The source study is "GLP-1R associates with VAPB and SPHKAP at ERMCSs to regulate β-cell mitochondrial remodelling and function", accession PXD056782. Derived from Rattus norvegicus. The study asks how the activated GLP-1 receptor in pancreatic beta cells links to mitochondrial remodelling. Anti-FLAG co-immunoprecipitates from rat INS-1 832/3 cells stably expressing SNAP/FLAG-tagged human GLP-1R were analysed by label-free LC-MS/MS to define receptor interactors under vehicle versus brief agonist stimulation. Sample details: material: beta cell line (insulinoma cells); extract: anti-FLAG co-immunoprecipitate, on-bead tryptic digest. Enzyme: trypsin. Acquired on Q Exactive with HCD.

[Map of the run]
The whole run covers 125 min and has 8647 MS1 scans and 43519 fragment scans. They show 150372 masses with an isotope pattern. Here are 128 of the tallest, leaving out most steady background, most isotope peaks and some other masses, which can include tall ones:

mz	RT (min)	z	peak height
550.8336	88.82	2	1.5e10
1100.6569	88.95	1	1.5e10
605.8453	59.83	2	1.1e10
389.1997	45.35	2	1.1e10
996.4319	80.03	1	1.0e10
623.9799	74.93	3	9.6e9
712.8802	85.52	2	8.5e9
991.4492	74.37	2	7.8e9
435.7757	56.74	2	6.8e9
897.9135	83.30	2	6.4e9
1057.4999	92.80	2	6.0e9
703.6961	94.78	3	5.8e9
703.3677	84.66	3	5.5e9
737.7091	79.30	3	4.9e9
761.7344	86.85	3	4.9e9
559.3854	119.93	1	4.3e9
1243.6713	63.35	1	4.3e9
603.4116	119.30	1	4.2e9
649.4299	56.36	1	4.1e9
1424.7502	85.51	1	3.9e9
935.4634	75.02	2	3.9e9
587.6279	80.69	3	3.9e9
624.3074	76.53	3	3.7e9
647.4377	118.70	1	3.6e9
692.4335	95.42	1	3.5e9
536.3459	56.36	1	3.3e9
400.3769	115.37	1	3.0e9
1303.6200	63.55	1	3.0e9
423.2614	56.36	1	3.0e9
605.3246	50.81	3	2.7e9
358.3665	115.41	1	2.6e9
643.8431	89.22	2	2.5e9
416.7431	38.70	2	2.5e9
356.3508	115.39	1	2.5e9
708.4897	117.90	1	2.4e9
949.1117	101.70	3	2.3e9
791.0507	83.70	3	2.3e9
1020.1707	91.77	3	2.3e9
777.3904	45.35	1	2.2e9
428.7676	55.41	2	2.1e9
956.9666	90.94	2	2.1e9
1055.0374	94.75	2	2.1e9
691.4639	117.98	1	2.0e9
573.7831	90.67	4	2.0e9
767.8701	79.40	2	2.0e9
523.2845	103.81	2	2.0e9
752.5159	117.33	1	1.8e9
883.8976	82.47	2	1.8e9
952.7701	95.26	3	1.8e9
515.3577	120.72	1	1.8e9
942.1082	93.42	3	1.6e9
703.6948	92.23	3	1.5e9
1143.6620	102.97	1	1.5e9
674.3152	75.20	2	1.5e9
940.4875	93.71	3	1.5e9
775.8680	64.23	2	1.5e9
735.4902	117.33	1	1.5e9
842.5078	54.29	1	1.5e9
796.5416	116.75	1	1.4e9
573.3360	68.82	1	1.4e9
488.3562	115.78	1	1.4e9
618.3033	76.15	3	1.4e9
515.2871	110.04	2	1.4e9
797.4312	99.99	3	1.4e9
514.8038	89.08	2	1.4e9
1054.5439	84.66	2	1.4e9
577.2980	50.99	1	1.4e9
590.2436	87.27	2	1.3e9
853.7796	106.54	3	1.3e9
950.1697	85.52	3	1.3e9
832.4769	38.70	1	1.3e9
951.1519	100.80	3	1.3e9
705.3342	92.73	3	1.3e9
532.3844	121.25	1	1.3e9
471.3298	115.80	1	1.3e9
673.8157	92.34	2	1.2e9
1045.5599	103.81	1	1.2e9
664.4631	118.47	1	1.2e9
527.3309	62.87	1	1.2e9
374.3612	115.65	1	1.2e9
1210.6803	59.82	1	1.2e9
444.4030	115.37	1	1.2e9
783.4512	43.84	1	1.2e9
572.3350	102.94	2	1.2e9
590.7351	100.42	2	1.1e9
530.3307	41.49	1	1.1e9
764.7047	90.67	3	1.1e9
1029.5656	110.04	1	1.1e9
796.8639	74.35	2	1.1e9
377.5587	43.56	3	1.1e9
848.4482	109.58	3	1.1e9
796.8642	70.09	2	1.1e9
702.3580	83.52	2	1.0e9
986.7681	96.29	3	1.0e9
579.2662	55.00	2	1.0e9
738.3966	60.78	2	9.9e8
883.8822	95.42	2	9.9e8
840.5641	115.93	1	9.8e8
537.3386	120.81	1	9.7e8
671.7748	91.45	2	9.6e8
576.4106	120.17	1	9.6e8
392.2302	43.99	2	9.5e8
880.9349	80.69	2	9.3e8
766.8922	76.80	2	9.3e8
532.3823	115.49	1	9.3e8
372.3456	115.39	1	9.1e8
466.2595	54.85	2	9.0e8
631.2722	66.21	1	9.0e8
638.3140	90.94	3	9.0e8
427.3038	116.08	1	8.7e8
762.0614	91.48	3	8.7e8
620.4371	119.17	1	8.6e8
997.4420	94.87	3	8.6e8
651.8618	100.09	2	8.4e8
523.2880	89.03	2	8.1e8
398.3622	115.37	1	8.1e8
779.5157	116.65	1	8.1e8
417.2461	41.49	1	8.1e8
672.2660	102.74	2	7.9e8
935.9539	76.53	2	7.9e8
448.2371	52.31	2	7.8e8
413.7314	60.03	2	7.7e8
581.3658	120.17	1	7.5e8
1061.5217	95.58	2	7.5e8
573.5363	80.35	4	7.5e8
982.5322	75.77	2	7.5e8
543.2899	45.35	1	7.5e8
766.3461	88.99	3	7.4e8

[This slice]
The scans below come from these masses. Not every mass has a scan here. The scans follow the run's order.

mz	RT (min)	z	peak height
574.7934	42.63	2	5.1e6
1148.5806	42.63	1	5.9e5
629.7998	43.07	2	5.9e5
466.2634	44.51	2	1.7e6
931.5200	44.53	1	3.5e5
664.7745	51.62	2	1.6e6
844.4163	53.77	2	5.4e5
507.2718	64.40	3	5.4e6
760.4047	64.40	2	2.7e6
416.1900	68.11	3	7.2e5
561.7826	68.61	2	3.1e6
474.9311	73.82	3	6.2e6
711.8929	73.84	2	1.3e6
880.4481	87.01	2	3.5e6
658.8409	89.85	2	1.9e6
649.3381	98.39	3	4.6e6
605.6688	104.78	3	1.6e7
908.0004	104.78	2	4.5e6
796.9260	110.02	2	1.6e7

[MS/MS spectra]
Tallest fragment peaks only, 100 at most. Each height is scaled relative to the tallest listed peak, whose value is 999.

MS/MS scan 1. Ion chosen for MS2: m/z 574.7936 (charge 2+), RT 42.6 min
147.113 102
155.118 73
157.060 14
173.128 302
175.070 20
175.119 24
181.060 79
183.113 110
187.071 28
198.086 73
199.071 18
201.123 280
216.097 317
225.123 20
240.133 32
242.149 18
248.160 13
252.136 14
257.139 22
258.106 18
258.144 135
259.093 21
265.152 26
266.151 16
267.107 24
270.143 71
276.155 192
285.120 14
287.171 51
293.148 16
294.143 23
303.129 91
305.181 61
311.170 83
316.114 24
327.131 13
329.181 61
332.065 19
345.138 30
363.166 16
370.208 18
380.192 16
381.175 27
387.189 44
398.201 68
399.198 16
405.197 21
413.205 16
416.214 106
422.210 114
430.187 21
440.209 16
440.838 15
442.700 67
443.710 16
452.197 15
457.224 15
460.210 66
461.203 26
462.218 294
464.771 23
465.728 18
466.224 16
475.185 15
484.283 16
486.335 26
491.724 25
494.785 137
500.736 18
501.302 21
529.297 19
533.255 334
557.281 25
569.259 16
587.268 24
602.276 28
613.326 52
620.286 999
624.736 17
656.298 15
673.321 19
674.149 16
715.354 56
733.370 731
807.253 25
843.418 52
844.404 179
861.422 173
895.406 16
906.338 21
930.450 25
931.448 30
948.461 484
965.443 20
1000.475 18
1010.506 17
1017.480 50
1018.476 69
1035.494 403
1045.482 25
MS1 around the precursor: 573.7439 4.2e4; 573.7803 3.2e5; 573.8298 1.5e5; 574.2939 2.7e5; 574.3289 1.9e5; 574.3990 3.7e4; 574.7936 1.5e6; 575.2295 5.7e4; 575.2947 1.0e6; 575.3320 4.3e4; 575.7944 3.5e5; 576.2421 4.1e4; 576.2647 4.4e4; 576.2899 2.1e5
Suggested sequence: LSSQLSAGEEK
Est. probability: 99%
Peak assignments:
m/z 147.113: y1
m/z 157.060: internal SS-H2O
m/z 173.128: a2
m/z 175.070: internal SS
m/z 183.113: b2-H2O
m/z 187.071: internal GE
m/z 198.086: internal SQ-H2O
m/z 201.123: b2
m/z 216.097: internal SQ
m/z 242.149: internal QL
m/z 258.106: internal AGE
m/z 258.144: y2-H2O
m/z 259.093: internal EE
m/z 270.143: b3-H2O
m/z 276.155: y2
m/z 285.120: internal SSQ-H2O
m/z 303.129: internal SSQ
m/z 311.170: internal SQL-H2O
m/z 316.114: internal GEE
m/z 329.181: internal SQL
m/z 345.138: internal SAGE
m/z 387.189: y3-H2O
m/z 398.201: b4-H2O
m/z 405.197: y3
m/z 416.214: b4
m/z 422.210: y8-H2O^2
m/z 462.218: y4
m/z 465.728: y9-H2O^2
m/z 466.224: y9-NH3^2
m/z 501.302: a5
m/z 529.297: b5
m/z 533.255: y5
m/z 602.276: y6-H2O
m/z 620.286: y6
m/z 715.354: y7-H2O
m/z 733.370: y7
m/z 843.418: y8-H2O
m/z 844.404: y8-NH3
m/z 861.422: y8
m/z 930.450: y9-H2O
m/z 948.461: y9
m/z 1017.480: y10-H2O
m/z 1035.494: y10

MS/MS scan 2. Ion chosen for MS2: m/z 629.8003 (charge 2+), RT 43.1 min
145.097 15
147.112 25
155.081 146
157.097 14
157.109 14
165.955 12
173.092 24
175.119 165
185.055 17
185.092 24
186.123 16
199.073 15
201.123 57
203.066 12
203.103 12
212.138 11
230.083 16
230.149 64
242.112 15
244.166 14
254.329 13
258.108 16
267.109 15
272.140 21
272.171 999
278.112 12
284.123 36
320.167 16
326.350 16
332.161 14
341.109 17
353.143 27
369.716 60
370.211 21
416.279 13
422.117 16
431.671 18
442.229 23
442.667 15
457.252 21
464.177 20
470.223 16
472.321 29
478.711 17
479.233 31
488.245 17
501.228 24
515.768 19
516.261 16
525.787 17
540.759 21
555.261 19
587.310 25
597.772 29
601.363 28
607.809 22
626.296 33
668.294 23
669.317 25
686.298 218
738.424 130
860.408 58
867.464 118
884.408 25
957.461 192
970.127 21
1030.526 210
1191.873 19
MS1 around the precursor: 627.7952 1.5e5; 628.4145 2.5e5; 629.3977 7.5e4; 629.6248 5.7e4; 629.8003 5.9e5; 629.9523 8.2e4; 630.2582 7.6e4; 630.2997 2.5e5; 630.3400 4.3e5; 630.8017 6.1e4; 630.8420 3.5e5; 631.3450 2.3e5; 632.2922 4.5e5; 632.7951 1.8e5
Suggested sequence: ATEPGSEVTDPR
Est. probability: 99%
Peak assignments:
m/z 145.097: a2
m/z 155.081: b2-H2O
m/z 157.109: y1-H2O
m/z 173.092: b2
m/z 175.119: y1
m/z 201.123: internal VT
m/z 242.112: internal PGS
m/z 272.171: y2
m/z 284.123: b3-H2O
m/z 470.223: internal PGSEV
m/z 479.233: y9^2
m/z 488.245: y4
m/z 587.310: y5
m/z 860.408: y8
m/z 957.461: y9
Probably co-isolated: TKYEHELALR (2+), giving b2 230.149, y4 472.321, y5 601.363, y6 738.424, y7 867.464, y8 1030.526

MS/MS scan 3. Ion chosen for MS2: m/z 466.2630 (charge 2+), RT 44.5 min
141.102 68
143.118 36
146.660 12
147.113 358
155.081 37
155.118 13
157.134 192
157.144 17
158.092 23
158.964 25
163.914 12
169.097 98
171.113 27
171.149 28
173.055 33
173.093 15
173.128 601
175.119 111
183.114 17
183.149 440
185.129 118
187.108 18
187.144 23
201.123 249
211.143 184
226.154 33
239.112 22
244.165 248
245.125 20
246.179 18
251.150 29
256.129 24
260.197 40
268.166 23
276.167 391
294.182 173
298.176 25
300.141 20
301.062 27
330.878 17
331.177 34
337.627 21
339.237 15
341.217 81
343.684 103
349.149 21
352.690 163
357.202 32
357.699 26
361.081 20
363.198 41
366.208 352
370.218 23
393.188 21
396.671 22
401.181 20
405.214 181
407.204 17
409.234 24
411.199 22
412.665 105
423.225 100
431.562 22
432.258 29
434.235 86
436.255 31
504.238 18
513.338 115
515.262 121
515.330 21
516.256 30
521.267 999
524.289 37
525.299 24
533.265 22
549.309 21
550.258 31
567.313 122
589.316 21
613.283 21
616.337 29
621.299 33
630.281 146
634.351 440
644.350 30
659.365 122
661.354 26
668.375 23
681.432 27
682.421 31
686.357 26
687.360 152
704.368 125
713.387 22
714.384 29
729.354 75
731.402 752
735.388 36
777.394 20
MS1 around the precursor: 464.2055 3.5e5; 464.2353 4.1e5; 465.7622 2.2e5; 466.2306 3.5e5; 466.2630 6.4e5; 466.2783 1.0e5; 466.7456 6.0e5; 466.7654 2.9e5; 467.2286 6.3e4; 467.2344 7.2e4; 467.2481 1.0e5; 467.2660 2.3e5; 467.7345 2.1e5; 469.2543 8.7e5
Suggested sequence: TVPLSATSR
Est. probability: 99%
Peak assignments:
m/z 155.081: internal AT-H2O
m/z 158.092: y1-NH3
m/z 173.093: internal AT
m/z 173.128: a2
m/z 175.119: y1
m/z 183.114: b2-H2O
m/z 183.149: internal PL-CO
m/z 201.123: b2
m/z 211.143: internal PL
m/z 245.125: y2-NH3
m/z 298.176: b3
m/z 357.202: y7-H2O^2
m/z 363.198: y3
m/z 366.208: y7^2
m/z 434.235: y4
m/z 504.238: y5-NH3
m/z 521.267: y5
m/z 616.337: y6-H2O
m/z 634.351: y6
m/z 713.387: y7-H2O
m/z 714.384: y7-NH3
m/z 731.402: y7

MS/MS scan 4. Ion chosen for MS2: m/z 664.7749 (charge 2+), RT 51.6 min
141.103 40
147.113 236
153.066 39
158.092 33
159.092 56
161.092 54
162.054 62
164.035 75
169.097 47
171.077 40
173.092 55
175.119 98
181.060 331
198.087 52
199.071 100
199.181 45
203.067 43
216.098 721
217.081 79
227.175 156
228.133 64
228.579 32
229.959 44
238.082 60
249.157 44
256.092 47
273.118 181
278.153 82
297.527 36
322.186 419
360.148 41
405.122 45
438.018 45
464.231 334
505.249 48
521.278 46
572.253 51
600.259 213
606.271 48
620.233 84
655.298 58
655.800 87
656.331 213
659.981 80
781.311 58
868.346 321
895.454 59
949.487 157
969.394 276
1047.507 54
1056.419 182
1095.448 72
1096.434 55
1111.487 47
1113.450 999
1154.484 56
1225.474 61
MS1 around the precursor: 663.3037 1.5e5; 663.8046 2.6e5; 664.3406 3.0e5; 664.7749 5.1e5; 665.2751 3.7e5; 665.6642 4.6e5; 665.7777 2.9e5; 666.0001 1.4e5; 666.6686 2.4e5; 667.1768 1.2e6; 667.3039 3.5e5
Suggested sequence: no reliable match

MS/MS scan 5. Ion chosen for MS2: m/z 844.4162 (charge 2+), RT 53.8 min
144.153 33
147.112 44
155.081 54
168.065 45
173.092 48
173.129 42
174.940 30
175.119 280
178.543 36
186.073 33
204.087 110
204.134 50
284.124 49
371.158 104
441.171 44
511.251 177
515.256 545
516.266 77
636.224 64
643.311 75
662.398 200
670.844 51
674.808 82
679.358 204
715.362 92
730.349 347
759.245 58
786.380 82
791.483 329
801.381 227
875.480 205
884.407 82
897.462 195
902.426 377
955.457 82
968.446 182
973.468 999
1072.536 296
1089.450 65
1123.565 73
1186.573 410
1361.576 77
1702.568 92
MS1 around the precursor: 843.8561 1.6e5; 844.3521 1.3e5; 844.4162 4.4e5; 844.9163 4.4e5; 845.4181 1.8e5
Suggested sequence: ATESLNVATASQPGADR
Est. probability: 99%
Peak assignments:
m/z 155.081: b2-H2O
m/z 173.092: b2
m/z 175.119: y1
m/z 284.124: b3-H2O
m/z 371.158: b4-H2O
m/z 515.256: y5
m/z 643.311: y6
m/z 715.362: b7
m/z 730.349: y7
m/z 801.381: y8
m/z 884.407: y9-H2O
m/z 902.426: y9
m/z 955.457: y10-H2O
m/z 973.468: y10
m/z 1072.536: y11
m/z 1186.573: y12

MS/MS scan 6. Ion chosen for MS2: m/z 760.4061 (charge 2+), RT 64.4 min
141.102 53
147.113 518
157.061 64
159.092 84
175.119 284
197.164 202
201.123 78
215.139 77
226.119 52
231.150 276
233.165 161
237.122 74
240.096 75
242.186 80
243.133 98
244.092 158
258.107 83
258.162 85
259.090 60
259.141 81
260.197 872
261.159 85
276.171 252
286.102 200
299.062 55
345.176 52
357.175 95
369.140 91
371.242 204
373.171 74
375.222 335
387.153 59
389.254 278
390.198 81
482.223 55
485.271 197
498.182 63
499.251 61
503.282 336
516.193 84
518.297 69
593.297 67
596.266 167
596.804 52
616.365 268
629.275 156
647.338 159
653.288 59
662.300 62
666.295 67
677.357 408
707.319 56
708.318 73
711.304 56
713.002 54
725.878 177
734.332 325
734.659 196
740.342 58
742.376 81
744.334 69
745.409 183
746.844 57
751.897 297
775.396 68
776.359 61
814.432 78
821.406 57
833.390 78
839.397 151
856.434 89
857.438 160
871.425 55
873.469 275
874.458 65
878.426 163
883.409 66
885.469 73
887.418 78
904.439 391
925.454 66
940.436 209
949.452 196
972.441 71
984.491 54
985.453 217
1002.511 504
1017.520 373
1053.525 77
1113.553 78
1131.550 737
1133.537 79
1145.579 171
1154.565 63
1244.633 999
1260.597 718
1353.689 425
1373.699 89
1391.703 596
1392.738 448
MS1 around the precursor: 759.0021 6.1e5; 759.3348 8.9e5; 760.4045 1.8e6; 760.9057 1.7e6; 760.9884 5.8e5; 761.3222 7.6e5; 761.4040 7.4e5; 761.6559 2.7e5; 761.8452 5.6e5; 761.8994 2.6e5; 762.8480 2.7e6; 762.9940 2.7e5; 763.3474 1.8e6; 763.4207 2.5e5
Suggested sequence: KFLEEQEIQDLK
Est. probability: 99%
Peak assignments:
m/z 147.113: y1
m/z 215.139: internal LE-CO
m/z 233.165: internal FL-CO
m/z 240.096: internal EQ-H2O
m/z 242.186: y2-H2O
m/z 243.133: internal LE
m/z 244.092: internal QD
m/z 258.107: internal EQ
m/z 258.162: b2-H2O
m/z 259.090: internal EE
m/z 259.141: b2-NH3
m/z 260.197: y2
m/z 261.159: internal FL
m/z 276.171: b2
m/z 357.175: internal IQD
m/z 369.140: internal EEQ-H2O
m/z 371.242: b3-H2O
m/z 375.222: y3
m/z 387.153: internal EEQ
m/z 389.254: b3
m/z 485.271: y4-H2O
m/z 499.251: internal QEIQ
m/z 503.282: y4
m/z 516.193: internal EEQE
m/z 518.297: b4
m/z 616.365: y5
m/z 647.338: b5
m/z 745.409: y6
m/z 775.396: b6
m/z 856.434: y7-NH3
m/z 873.469: y7
m/z 887.418: b7-NH3
m/z 904.439: b7
m/z 984.491: y8-H2O
m/z 1002.511: y8
m/z 1017.520: b8
m/z 1131.550: y9
m/z 1145.579: b9
m/z 1244.633: y10
m/z 1373.699: b11
m/z 1391.703: y11

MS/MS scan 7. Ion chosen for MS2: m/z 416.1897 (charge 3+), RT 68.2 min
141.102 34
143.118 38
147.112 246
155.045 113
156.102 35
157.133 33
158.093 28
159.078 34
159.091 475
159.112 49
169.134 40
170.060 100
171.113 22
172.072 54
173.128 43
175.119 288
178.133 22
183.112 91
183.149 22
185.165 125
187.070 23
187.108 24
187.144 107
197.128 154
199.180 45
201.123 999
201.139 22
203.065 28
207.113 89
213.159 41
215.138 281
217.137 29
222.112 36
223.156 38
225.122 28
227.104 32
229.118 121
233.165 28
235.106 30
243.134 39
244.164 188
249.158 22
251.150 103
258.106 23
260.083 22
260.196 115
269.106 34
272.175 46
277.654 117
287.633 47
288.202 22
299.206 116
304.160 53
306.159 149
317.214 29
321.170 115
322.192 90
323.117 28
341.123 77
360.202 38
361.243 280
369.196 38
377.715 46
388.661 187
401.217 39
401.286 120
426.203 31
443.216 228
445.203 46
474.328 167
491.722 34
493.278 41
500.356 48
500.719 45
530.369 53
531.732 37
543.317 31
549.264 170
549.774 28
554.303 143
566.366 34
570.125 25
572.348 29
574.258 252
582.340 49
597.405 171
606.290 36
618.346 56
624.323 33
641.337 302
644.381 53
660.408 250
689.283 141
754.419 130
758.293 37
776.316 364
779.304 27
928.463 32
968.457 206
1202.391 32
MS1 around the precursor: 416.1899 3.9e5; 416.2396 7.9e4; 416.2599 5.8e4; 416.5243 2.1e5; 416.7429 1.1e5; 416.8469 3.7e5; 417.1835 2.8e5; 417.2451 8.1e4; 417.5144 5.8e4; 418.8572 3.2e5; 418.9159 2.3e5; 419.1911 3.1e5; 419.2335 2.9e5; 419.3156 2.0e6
Suggested sequence: DLELSDMHMR
Est. probability: 99%
Peak assignments:
m/z 158.093: y1-NH3
m/z 175.119: y1
m/z 201.123: a2
m/z 222.112: y3^2
m/z 229.118: b2
m/z 287.633: y4^2
m/z 306.159: y2
m/z 388.661: y6^2
m/z 443.216: y3
m/z 445.203: y7^2
m/z 500.719: y8-H2O^2
m/z 574.258: y4
m/z 689.283: y5
m/z 776.316: y6

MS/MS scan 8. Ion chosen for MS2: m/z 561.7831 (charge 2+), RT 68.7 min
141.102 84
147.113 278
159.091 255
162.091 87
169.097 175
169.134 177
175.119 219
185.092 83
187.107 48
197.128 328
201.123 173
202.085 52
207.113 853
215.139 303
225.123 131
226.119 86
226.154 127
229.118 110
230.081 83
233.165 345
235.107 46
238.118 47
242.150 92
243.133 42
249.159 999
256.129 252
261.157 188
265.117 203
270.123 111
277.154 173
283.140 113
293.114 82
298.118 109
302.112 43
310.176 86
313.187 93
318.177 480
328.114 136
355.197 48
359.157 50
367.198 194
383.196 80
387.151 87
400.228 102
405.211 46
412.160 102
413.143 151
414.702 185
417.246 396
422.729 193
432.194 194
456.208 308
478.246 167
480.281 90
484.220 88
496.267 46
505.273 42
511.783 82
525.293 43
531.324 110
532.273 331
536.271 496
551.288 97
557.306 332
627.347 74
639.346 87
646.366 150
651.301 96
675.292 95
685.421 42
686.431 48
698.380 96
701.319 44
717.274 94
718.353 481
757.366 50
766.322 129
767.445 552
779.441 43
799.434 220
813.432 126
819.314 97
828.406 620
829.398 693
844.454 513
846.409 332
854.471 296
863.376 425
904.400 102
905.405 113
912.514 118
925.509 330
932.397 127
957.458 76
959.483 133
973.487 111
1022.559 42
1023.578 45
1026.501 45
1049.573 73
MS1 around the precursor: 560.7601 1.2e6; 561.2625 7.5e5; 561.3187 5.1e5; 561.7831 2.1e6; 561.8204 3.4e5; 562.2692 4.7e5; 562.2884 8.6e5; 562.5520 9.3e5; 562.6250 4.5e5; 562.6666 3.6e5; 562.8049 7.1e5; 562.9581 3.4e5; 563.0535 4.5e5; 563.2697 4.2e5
Suggested sequence: YLQWDVGNK
Est. probability: 99%
Peak assignments:
m/z 147.113: y1
m/z 159.091: W immonium
m/z 249.159: a2
m/z 261.157: y2
m/z 277.154: b2
m/z 318.177: y3
m/z 405.211: b3
m/z 414.702: y7-H2O^2
m/z 417.246: y4
m/z 532.273: y5
m/z 701.319: y6-NH3
m/z 718.353: y6
m/z 828.406: y7-H2O
m/z 846.409: y7

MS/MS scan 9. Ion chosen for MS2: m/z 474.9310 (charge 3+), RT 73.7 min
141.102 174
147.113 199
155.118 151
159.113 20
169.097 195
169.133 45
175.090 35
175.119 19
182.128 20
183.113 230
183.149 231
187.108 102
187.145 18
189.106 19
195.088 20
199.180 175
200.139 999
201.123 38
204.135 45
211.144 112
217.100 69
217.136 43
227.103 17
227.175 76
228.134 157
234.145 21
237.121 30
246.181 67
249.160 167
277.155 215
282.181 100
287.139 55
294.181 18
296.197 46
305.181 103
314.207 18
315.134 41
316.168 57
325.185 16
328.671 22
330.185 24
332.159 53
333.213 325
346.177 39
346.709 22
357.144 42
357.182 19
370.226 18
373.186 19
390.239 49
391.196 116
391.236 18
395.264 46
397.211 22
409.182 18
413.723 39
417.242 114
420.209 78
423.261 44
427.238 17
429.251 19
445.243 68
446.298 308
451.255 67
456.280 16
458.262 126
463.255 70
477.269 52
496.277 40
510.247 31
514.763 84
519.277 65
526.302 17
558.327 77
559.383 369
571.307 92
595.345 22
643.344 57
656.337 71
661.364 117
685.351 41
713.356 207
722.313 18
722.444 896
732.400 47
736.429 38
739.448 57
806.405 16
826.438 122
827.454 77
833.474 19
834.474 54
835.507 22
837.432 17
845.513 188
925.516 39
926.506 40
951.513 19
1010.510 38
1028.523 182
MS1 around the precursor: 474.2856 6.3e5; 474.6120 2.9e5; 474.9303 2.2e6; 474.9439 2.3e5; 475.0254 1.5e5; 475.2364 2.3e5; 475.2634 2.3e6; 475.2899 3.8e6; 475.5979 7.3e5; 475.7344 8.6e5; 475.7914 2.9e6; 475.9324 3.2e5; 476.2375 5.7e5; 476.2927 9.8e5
Suggested sequence: APIICVLGHVDTGK
Est. probability: 99%
Peak assignments:
m/z 141.102: a2
m/z 147.113: y1
m/z 169.097: b2
m/z 187.108: y2-NH3
m/z 204.135: y2
m/z 282.181: b3
m/z 305.181: y3
m/z 316.168: internal ICV
m/z 328.671: y6^2
m/z 330.185: internal IIC
m/z 357.182: y7^2
m/z 395.264: b4
m/z 409.182: internal GHVD
m/z 413.723: y8^2
m/z 420.209: y4
m/z 427.238: internal PIIC
m/z 429.251: internal IICV
m/z 463.255: y9^2
m/z 514.763: y10^2
m/z 519.277: y5
m/z 526.302: internal PIICV
m/z 571.307: y11^2
m/z 656.337: y6
m/z 713.356: y7
m/z 826.438: y8
m/z 925.516: y9
m/z 1010.510: y10-H2O
m/z 1028.523: y10
Probably co-isolated: NLYIISVK (2+), giving b2 228.134, y2 246.181, y3 333.213, b3 391.196, y4 446.298, y5 559.383, y6 722.444

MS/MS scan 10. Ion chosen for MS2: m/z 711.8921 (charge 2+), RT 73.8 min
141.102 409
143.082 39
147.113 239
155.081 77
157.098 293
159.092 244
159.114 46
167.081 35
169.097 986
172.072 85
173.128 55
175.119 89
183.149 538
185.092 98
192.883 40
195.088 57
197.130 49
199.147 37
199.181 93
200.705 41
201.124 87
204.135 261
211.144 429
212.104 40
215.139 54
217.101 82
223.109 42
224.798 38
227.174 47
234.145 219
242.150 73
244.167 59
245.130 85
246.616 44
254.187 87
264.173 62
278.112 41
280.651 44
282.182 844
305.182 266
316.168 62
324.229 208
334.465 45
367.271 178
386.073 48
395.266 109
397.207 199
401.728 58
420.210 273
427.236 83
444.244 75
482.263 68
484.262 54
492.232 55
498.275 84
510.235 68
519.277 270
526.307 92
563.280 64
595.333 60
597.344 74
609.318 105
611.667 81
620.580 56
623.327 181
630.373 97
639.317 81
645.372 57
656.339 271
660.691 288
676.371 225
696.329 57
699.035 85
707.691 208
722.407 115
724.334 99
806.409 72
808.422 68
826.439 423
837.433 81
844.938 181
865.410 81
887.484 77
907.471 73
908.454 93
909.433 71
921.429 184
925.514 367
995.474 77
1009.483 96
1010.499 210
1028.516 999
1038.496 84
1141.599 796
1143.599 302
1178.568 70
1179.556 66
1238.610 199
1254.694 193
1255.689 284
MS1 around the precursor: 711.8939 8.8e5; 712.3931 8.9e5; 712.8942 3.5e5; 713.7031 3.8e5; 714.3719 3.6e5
Same neutral mass as scan 9, at another charge and at about the same time. Recurring here: scan 9's y2, y3, y4, y5, y6, y8, y9 and y10.
Suggested sequence: APIICVLGHVDTGK
Est. probability: 99%
Peak assignments:
m/z 141.102: a2
m/z 147.113: y1
m/z 169.097: b2
m/z 183.149: internal PI-CO
m/z 195.088: internal GH
m/z 199.181: internal II-CO
m/z 204.135: y2
m/z 211.144: internal PI
m/z 217.101: internal IC
m/z 227.174: internal II
m/z 254.187: a3
m/z 264.173: b3-H2O
m/z 282.182: b3
m/z 305.182: y3
m/z 316.168: internal ICV
m/z 324.229: internal PII
m/z 367.271: a4
m/z 395.266: b4
m/z 420.210: y4
m/z 427.236: internal PIIC
m/z 498.275: b5
m/z 519.277: y5
m/z 526.307: internal PIICV
m/z 597.344: b6
m/z 639.317: y6-NH3
m/z 656.339: y6
m/z 676.371: y13^2
m/z 696.329: y7-NH3
m/z 826.439: y8
m/z 925.514: y9
m/z 1028.516: y10
m/z 1141.599: y11
m/z 1254.694: y12
m/z 1255.689: y12 13C

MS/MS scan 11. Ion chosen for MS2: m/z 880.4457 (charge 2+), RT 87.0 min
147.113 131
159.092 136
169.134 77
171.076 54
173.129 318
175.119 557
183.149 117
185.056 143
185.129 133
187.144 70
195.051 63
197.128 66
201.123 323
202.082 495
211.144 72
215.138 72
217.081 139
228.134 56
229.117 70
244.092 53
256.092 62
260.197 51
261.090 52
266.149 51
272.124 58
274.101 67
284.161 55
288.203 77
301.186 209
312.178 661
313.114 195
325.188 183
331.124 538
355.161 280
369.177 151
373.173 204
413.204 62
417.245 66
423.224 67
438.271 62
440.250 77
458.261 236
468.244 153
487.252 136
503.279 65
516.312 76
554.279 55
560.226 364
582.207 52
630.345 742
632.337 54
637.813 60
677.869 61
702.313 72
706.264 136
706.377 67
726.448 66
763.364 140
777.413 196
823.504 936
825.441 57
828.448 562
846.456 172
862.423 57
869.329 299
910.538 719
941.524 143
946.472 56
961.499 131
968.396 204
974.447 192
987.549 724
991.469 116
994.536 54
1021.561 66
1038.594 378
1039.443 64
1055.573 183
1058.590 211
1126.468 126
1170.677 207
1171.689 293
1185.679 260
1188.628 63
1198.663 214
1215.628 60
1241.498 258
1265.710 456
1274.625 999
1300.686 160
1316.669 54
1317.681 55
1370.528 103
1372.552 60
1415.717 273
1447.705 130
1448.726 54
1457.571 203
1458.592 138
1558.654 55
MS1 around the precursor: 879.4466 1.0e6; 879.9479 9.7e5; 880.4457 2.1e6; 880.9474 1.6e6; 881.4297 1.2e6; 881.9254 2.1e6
Suggested sequence: NSEYPLNLPVEDIQK isolated at M+1
Est. probability: 90%
Peak assignments:
m/z 147.113: y1
m/z 185.056: b2-NH3
m/z 202.082: b2
m/z 313.114: b3-H2O
m/z 331.124: b3
m/z 503.279: y4
m/z 706.377: y12-NH3^2
m/z 828.448: y7
m/z 941.524: y8
m/z 1055.573: y9
m/z 1265.710: y11
Probably co-isolated: VGDTIPSVEVFEGEPGK (2+), giving b3 272.124, y3 301.186, b4 373.173, y5 487.252, y7 763.364, y9 991.469, y12 1274.625

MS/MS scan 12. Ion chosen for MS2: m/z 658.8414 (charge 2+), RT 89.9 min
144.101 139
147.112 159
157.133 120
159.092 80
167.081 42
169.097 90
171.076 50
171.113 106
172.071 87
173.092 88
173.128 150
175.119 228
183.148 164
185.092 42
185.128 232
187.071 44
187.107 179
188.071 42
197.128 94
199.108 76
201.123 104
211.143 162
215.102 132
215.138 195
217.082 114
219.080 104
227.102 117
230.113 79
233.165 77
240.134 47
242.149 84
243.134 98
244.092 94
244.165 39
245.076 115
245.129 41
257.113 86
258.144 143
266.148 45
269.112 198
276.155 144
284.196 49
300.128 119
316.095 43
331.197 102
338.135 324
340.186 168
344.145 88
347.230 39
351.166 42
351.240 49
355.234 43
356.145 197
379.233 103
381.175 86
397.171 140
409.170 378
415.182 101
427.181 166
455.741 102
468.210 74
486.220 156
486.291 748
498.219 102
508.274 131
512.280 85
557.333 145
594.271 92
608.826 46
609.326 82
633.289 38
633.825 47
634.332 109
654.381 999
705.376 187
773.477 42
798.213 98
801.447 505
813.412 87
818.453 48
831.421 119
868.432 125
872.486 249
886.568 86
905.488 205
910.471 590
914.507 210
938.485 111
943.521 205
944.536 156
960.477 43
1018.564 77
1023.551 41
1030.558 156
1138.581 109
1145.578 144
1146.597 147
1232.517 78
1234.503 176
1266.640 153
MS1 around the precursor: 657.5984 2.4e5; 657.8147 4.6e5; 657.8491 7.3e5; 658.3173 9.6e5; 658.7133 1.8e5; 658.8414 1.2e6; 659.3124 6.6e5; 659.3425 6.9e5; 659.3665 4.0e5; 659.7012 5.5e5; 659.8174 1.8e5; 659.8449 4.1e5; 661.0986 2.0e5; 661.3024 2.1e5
Suggested sequence: not identified

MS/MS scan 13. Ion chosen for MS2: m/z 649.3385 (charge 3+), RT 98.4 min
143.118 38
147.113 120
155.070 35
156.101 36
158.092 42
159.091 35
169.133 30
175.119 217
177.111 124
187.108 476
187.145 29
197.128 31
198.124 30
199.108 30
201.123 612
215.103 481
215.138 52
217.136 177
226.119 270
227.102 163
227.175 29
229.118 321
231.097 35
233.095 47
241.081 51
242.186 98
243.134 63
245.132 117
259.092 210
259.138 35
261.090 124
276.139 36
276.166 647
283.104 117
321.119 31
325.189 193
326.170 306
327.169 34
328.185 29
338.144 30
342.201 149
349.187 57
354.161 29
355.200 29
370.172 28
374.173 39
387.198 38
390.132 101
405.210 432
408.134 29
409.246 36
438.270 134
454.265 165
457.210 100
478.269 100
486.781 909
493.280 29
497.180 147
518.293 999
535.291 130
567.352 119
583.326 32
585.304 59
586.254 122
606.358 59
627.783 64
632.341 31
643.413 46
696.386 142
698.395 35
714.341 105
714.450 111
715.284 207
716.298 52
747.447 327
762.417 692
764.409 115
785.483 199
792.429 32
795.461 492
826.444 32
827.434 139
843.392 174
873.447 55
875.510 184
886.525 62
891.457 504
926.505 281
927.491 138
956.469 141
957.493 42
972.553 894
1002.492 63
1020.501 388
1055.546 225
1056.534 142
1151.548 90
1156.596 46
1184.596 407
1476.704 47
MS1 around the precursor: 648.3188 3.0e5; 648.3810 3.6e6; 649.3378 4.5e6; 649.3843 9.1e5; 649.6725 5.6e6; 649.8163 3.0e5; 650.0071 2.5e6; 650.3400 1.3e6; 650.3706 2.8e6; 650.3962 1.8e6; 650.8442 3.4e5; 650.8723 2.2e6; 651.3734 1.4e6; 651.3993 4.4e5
Suggested sequence: DILKPEVMEEIMLETR
Est. probability: 99%
Peak assignments:
m/z 158.092: y1-NH3
m/z 175.119: y1
m/z 199.108: internal PE-CO
m/z 201.123: a2
m/z 215.138: internal EI-CO
m/z 217.136: internal IM-CO
m/z 227.102: internal PE
m/z 227.175: internal IL
m/z 229.118: b2
m/z 231.097: internal ET
m/z 233.095: internal ME-CO
m/z 241.081: internal EE-H2O
m/z 242.186: internal LK
m/z 243.134: internal EI
m/z 245.132: internal IM
m/z 259.092: internal EE
m/z 259.138: y2-NH3
m/z 261.090: internal ME
m/z 276.166: y2
m/z 326.170: internal PEV
m/z 342.201: b3
m/z 355.200: internal KPE
m/z 374.173: internal EIM
m/z 387.198: y3-H2O
m/z 390.132: internal MEE
m/z 405.210: y3
m/z 454.265: internal KPEV
m/z 457.210: internal PEVM
m/z 518.293: y4
m/z 567.352: b5
m/z 586.254: internal PEVME
m/z 696.386: b6
m/z 762.417: y6
m/z 795.461: b7
m/z 873.447: y7-H2O
m/z 891.457: y7
m/z 926.505: b8
m/z 1002.492: y8-H2O
m/z 1020.501: y8
m/z 1055.546: b9
m/z 1151.548: y9
m/z 1156.596: a10
m/z 1184.596: b10
m/z 1476.704: y12

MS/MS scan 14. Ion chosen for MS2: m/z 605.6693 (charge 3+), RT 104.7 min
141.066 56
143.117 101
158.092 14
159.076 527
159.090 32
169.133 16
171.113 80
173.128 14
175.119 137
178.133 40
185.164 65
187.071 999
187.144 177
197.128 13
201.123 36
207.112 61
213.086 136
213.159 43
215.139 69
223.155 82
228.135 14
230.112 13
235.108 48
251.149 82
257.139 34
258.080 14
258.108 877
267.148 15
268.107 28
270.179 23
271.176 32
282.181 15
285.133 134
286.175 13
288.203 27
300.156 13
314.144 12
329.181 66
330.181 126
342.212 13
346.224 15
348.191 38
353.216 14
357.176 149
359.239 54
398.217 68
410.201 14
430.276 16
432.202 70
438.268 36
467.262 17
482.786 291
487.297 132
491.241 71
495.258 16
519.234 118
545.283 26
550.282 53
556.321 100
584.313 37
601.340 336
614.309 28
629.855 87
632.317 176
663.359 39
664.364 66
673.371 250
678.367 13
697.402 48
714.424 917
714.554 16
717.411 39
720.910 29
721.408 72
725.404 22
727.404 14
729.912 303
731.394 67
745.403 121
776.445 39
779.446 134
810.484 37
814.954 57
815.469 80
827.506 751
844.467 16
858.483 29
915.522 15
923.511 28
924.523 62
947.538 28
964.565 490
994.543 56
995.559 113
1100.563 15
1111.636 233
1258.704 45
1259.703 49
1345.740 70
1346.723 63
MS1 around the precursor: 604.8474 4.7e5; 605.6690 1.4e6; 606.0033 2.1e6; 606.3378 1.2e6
Suggested sequence: DAAVLSFFHILNGAALR
Est. probability: 99%
Peak assignments:
m/z 143.117: internal AV-CO
m/z 158.092: y1-NH3
m/z 159.076: a2
m/z 171.113: internal AV
m/z 173.128: internal LS-CO
m/z 175.119: y1
m/z 185.164: internal VL-CO
m/z 187.071: b2
m/z 201.123: internal LS
m/z 207.112: internal SF-CO
m/z 213.159: internal VL
m/z 223.155: internal HI-CO
m/z 228.135: internal LN
m/z 230.112: a3
m/z 235.108: internal SF
m/z 251.149: internal HI
m/z 257.139: internal FH-CO
m/z 258.108: b3
m/z 271.176: y2-NH3
m/z 285.133: internal FH
m/z 288.203: y2
m/z 314.144: internal NGAA
m/z 329.181: a4
m/z 330.181: internal LSF-H2O
m/z 342.212: y3-NH3
m/z 348.191: internal LSF
m/z 357.176: b4
m/z 359.239: y3
m/z 398.217: internal FHI
m/z 430.276: y4
m/z 432.202: internal FFH
m/z 482.786: y9^2
m/z 487.297: y5
m/z 495.258: internal LSFF
m/z 519.234: internal SFFH
m/z 545.283: internal FFHI
m/z 556.321: y10^2
m/z 584.313: y6-NH3
m/z 601.340: y6
m/z 629.855: y11^2
m/z 664.364: y12-H2O^2
m/z 673.371: y12^2
m/z 697.402: y7-NH3
m/z 714.424: y7
m/z 720.910: y13-H2O^2
m/z 729.912: y13^2
m/z 779.446: y14^2
m/z 810.484: y8-NH3
m/z 827.506: y8
m/z 947.538: y9-NH3
m/z 964.565: y9
m/z 1111.636: y10
m/z 1258.704: y11
m/z 1259.703: y11 13C
m/z 1345.740: y12

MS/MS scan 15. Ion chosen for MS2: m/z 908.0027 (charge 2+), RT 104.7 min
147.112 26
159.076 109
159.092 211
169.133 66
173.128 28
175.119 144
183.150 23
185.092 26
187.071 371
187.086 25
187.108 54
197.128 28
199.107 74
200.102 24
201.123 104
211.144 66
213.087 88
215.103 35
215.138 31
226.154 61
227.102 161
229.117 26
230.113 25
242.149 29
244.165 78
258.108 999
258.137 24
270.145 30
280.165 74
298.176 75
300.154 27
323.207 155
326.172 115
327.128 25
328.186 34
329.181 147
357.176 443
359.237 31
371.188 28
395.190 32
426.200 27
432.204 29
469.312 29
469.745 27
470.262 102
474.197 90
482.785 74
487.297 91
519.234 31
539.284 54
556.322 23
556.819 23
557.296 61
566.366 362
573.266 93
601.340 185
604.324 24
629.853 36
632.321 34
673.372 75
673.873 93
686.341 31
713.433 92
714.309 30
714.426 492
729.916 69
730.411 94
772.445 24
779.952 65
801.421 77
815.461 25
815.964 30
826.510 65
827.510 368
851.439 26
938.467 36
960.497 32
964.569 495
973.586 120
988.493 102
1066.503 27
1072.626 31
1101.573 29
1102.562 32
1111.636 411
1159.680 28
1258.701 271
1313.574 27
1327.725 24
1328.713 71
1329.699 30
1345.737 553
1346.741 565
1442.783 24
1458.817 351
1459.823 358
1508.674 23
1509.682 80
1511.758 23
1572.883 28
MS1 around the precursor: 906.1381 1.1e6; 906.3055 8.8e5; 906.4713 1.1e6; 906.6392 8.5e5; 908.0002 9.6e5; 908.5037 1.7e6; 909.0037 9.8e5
Same neutral mass as scan 14, in a different charge state and at about the same time. The peaks in common include that scan's y9^2, y10, y10^2, y11, y11^2, y12, y12^2 and y13^2.
Suggested sequence: DAAVLSFFHILNGAALR
Est. probability: 99%
Peak assignments:
m/z 159.076: a2
m/z 173.128: internal LS-CO
m/z 175.119: y1
m/z 187.071: b2
m/z 200.102: internal GAA
m/z 201.123: internal LS
m/z 230.113: a3
m/z 242.149: internal AAV
m/z 258.108: b3
m/z 329.181: a4
m/z 357.176: b4
m/z 359.237: y3
m/z 432.204: internal FFH
m/z 470.262: b5
m/z 482.785: y9^2
m/z 487.297: y5
m/z 519.234: internal SFFH
m/z 539.284: b6-H2O
m/z 556.322: y10^2
m/z 556.819: y10^2 13C
m/z 557.296: b6
m/z 601.340: y6
m/z 629.853: y11^2
m/z 673.372: y12^2
m/z 673.873: y12^2 13C
m/z 686.341: b7-H2O
m/z 714.426: y7
m/z 729.916: y13^2
m/z 730.411: y13^2 13C
m/z 827.510: y8
m/z 851.439: b8
m/z 960.497: a9
m/z 964.569: y9
m/z 988.493: b9
m/z 1101.573: b10
m/z 1111.636: y10
m/z 1258.701: y11
m/z 1327.725: y12-H2O
m/z 1328.713: b12
m/z 1345.737: y12
m/z 1346.741: y12 13C
m/z 1458.817: y13
m/z 1459.823: y13 13C

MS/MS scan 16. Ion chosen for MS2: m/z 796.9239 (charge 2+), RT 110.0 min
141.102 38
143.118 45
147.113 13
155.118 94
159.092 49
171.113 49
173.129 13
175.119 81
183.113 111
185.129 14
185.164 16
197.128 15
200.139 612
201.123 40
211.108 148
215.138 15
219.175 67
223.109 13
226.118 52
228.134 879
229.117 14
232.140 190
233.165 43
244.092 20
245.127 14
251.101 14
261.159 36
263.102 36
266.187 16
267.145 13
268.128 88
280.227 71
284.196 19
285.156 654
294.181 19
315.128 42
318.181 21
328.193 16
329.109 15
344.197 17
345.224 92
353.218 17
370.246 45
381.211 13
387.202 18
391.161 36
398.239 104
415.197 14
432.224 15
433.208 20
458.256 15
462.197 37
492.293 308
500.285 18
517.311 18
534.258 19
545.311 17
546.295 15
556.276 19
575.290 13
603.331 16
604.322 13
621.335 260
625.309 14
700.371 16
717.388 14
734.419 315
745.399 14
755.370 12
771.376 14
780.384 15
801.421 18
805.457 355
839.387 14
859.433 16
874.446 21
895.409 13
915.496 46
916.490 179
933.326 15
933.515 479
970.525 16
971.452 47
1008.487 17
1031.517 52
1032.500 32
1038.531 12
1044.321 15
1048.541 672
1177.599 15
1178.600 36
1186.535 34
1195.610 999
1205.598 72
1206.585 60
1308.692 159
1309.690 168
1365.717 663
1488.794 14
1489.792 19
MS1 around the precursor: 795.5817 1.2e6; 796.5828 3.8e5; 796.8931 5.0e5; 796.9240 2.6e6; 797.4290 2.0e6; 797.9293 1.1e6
Suggested sequence: NLGLFDQALEFLGR
Est. probability: 99%
Peak assignments:
m/z 143.118: internal LG-CO
m/z 171.113: internal LG
m/z 175.119: y1
m/z 185.129: internal AL
m/z 200.139: a2
m/z 211.108: b2-NH3
m/z 228.134: b2
m/z 232.140: y2
m/z 233.165: internal LF-CO
m/z 244.092: internal DQ
m/z 261.159: internal LF
m/z 263.102: internal FD
m/z 267.145: b3-H2O
m/z 268.128: b3-NH3
m/z 284.196: internal LGL
m/z 285.156: b3
m/z 315.128: internal DQA
m/z 318.181: internal GLF
m/z 345.224: y3
m/z 370.246: a4
m/z 381.211: b4-NH3
m/z 391.161: internal FDQ
m/z 398.239: b4
m/z 433.208: internal GLFD
m/z 458.256: y8-H2O^2
m/z 462.197: internal FDQA
m/z 492.293: y4
m/z 517.311: a5
m/z 545.311: b5
m/z 621.335: y5
m/z 717.388: y6-NH3
m/z 734.419: y6
m/z 805.457: y7
m/z 859.433: b8
m/z 915.496: y8-H2O
m/z 916.490: y8-NH3
m/z 933.515: y8
m/z 1031.517: y9-NH3
m/z 1048.541: y9
m/z 1177.599: y10-H2O
m/z 1195.610: y10
m/z 1308.692: y11
m/z 1309.690: y11 13C
m/z 1365.717: y12

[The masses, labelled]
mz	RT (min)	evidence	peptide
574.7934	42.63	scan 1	LSSQLSAGEEK
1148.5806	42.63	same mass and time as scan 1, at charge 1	LSSQLSAGEEK
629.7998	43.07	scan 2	ATEPGSEVTDPR
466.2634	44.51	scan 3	TVPLSATSR
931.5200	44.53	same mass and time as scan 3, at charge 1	TVPLSATSR
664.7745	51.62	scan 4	unlabelled
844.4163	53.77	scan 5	ATESLNVATASQPGADR
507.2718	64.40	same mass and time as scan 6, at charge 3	KFLEEQEIQDLK
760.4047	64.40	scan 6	KFLEEQEIQDLK
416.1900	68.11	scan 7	DLELSDMHMR
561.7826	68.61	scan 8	YLQWDVGNK
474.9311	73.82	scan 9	APIICVLGHVDTGK
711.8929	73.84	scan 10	APIICVLGHVDTGK
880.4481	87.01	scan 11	NSEYPLNLPVEDIQK isolated at M+1
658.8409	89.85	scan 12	unlabelled
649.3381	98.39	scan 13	DILKPEVMEEIMLETR
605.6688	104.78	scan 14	DAAVLSFFHILNGAALR
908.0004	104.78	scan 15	DAAVLSFFHILNGAALR
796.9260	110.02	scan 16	NLGLFDQALEFLGR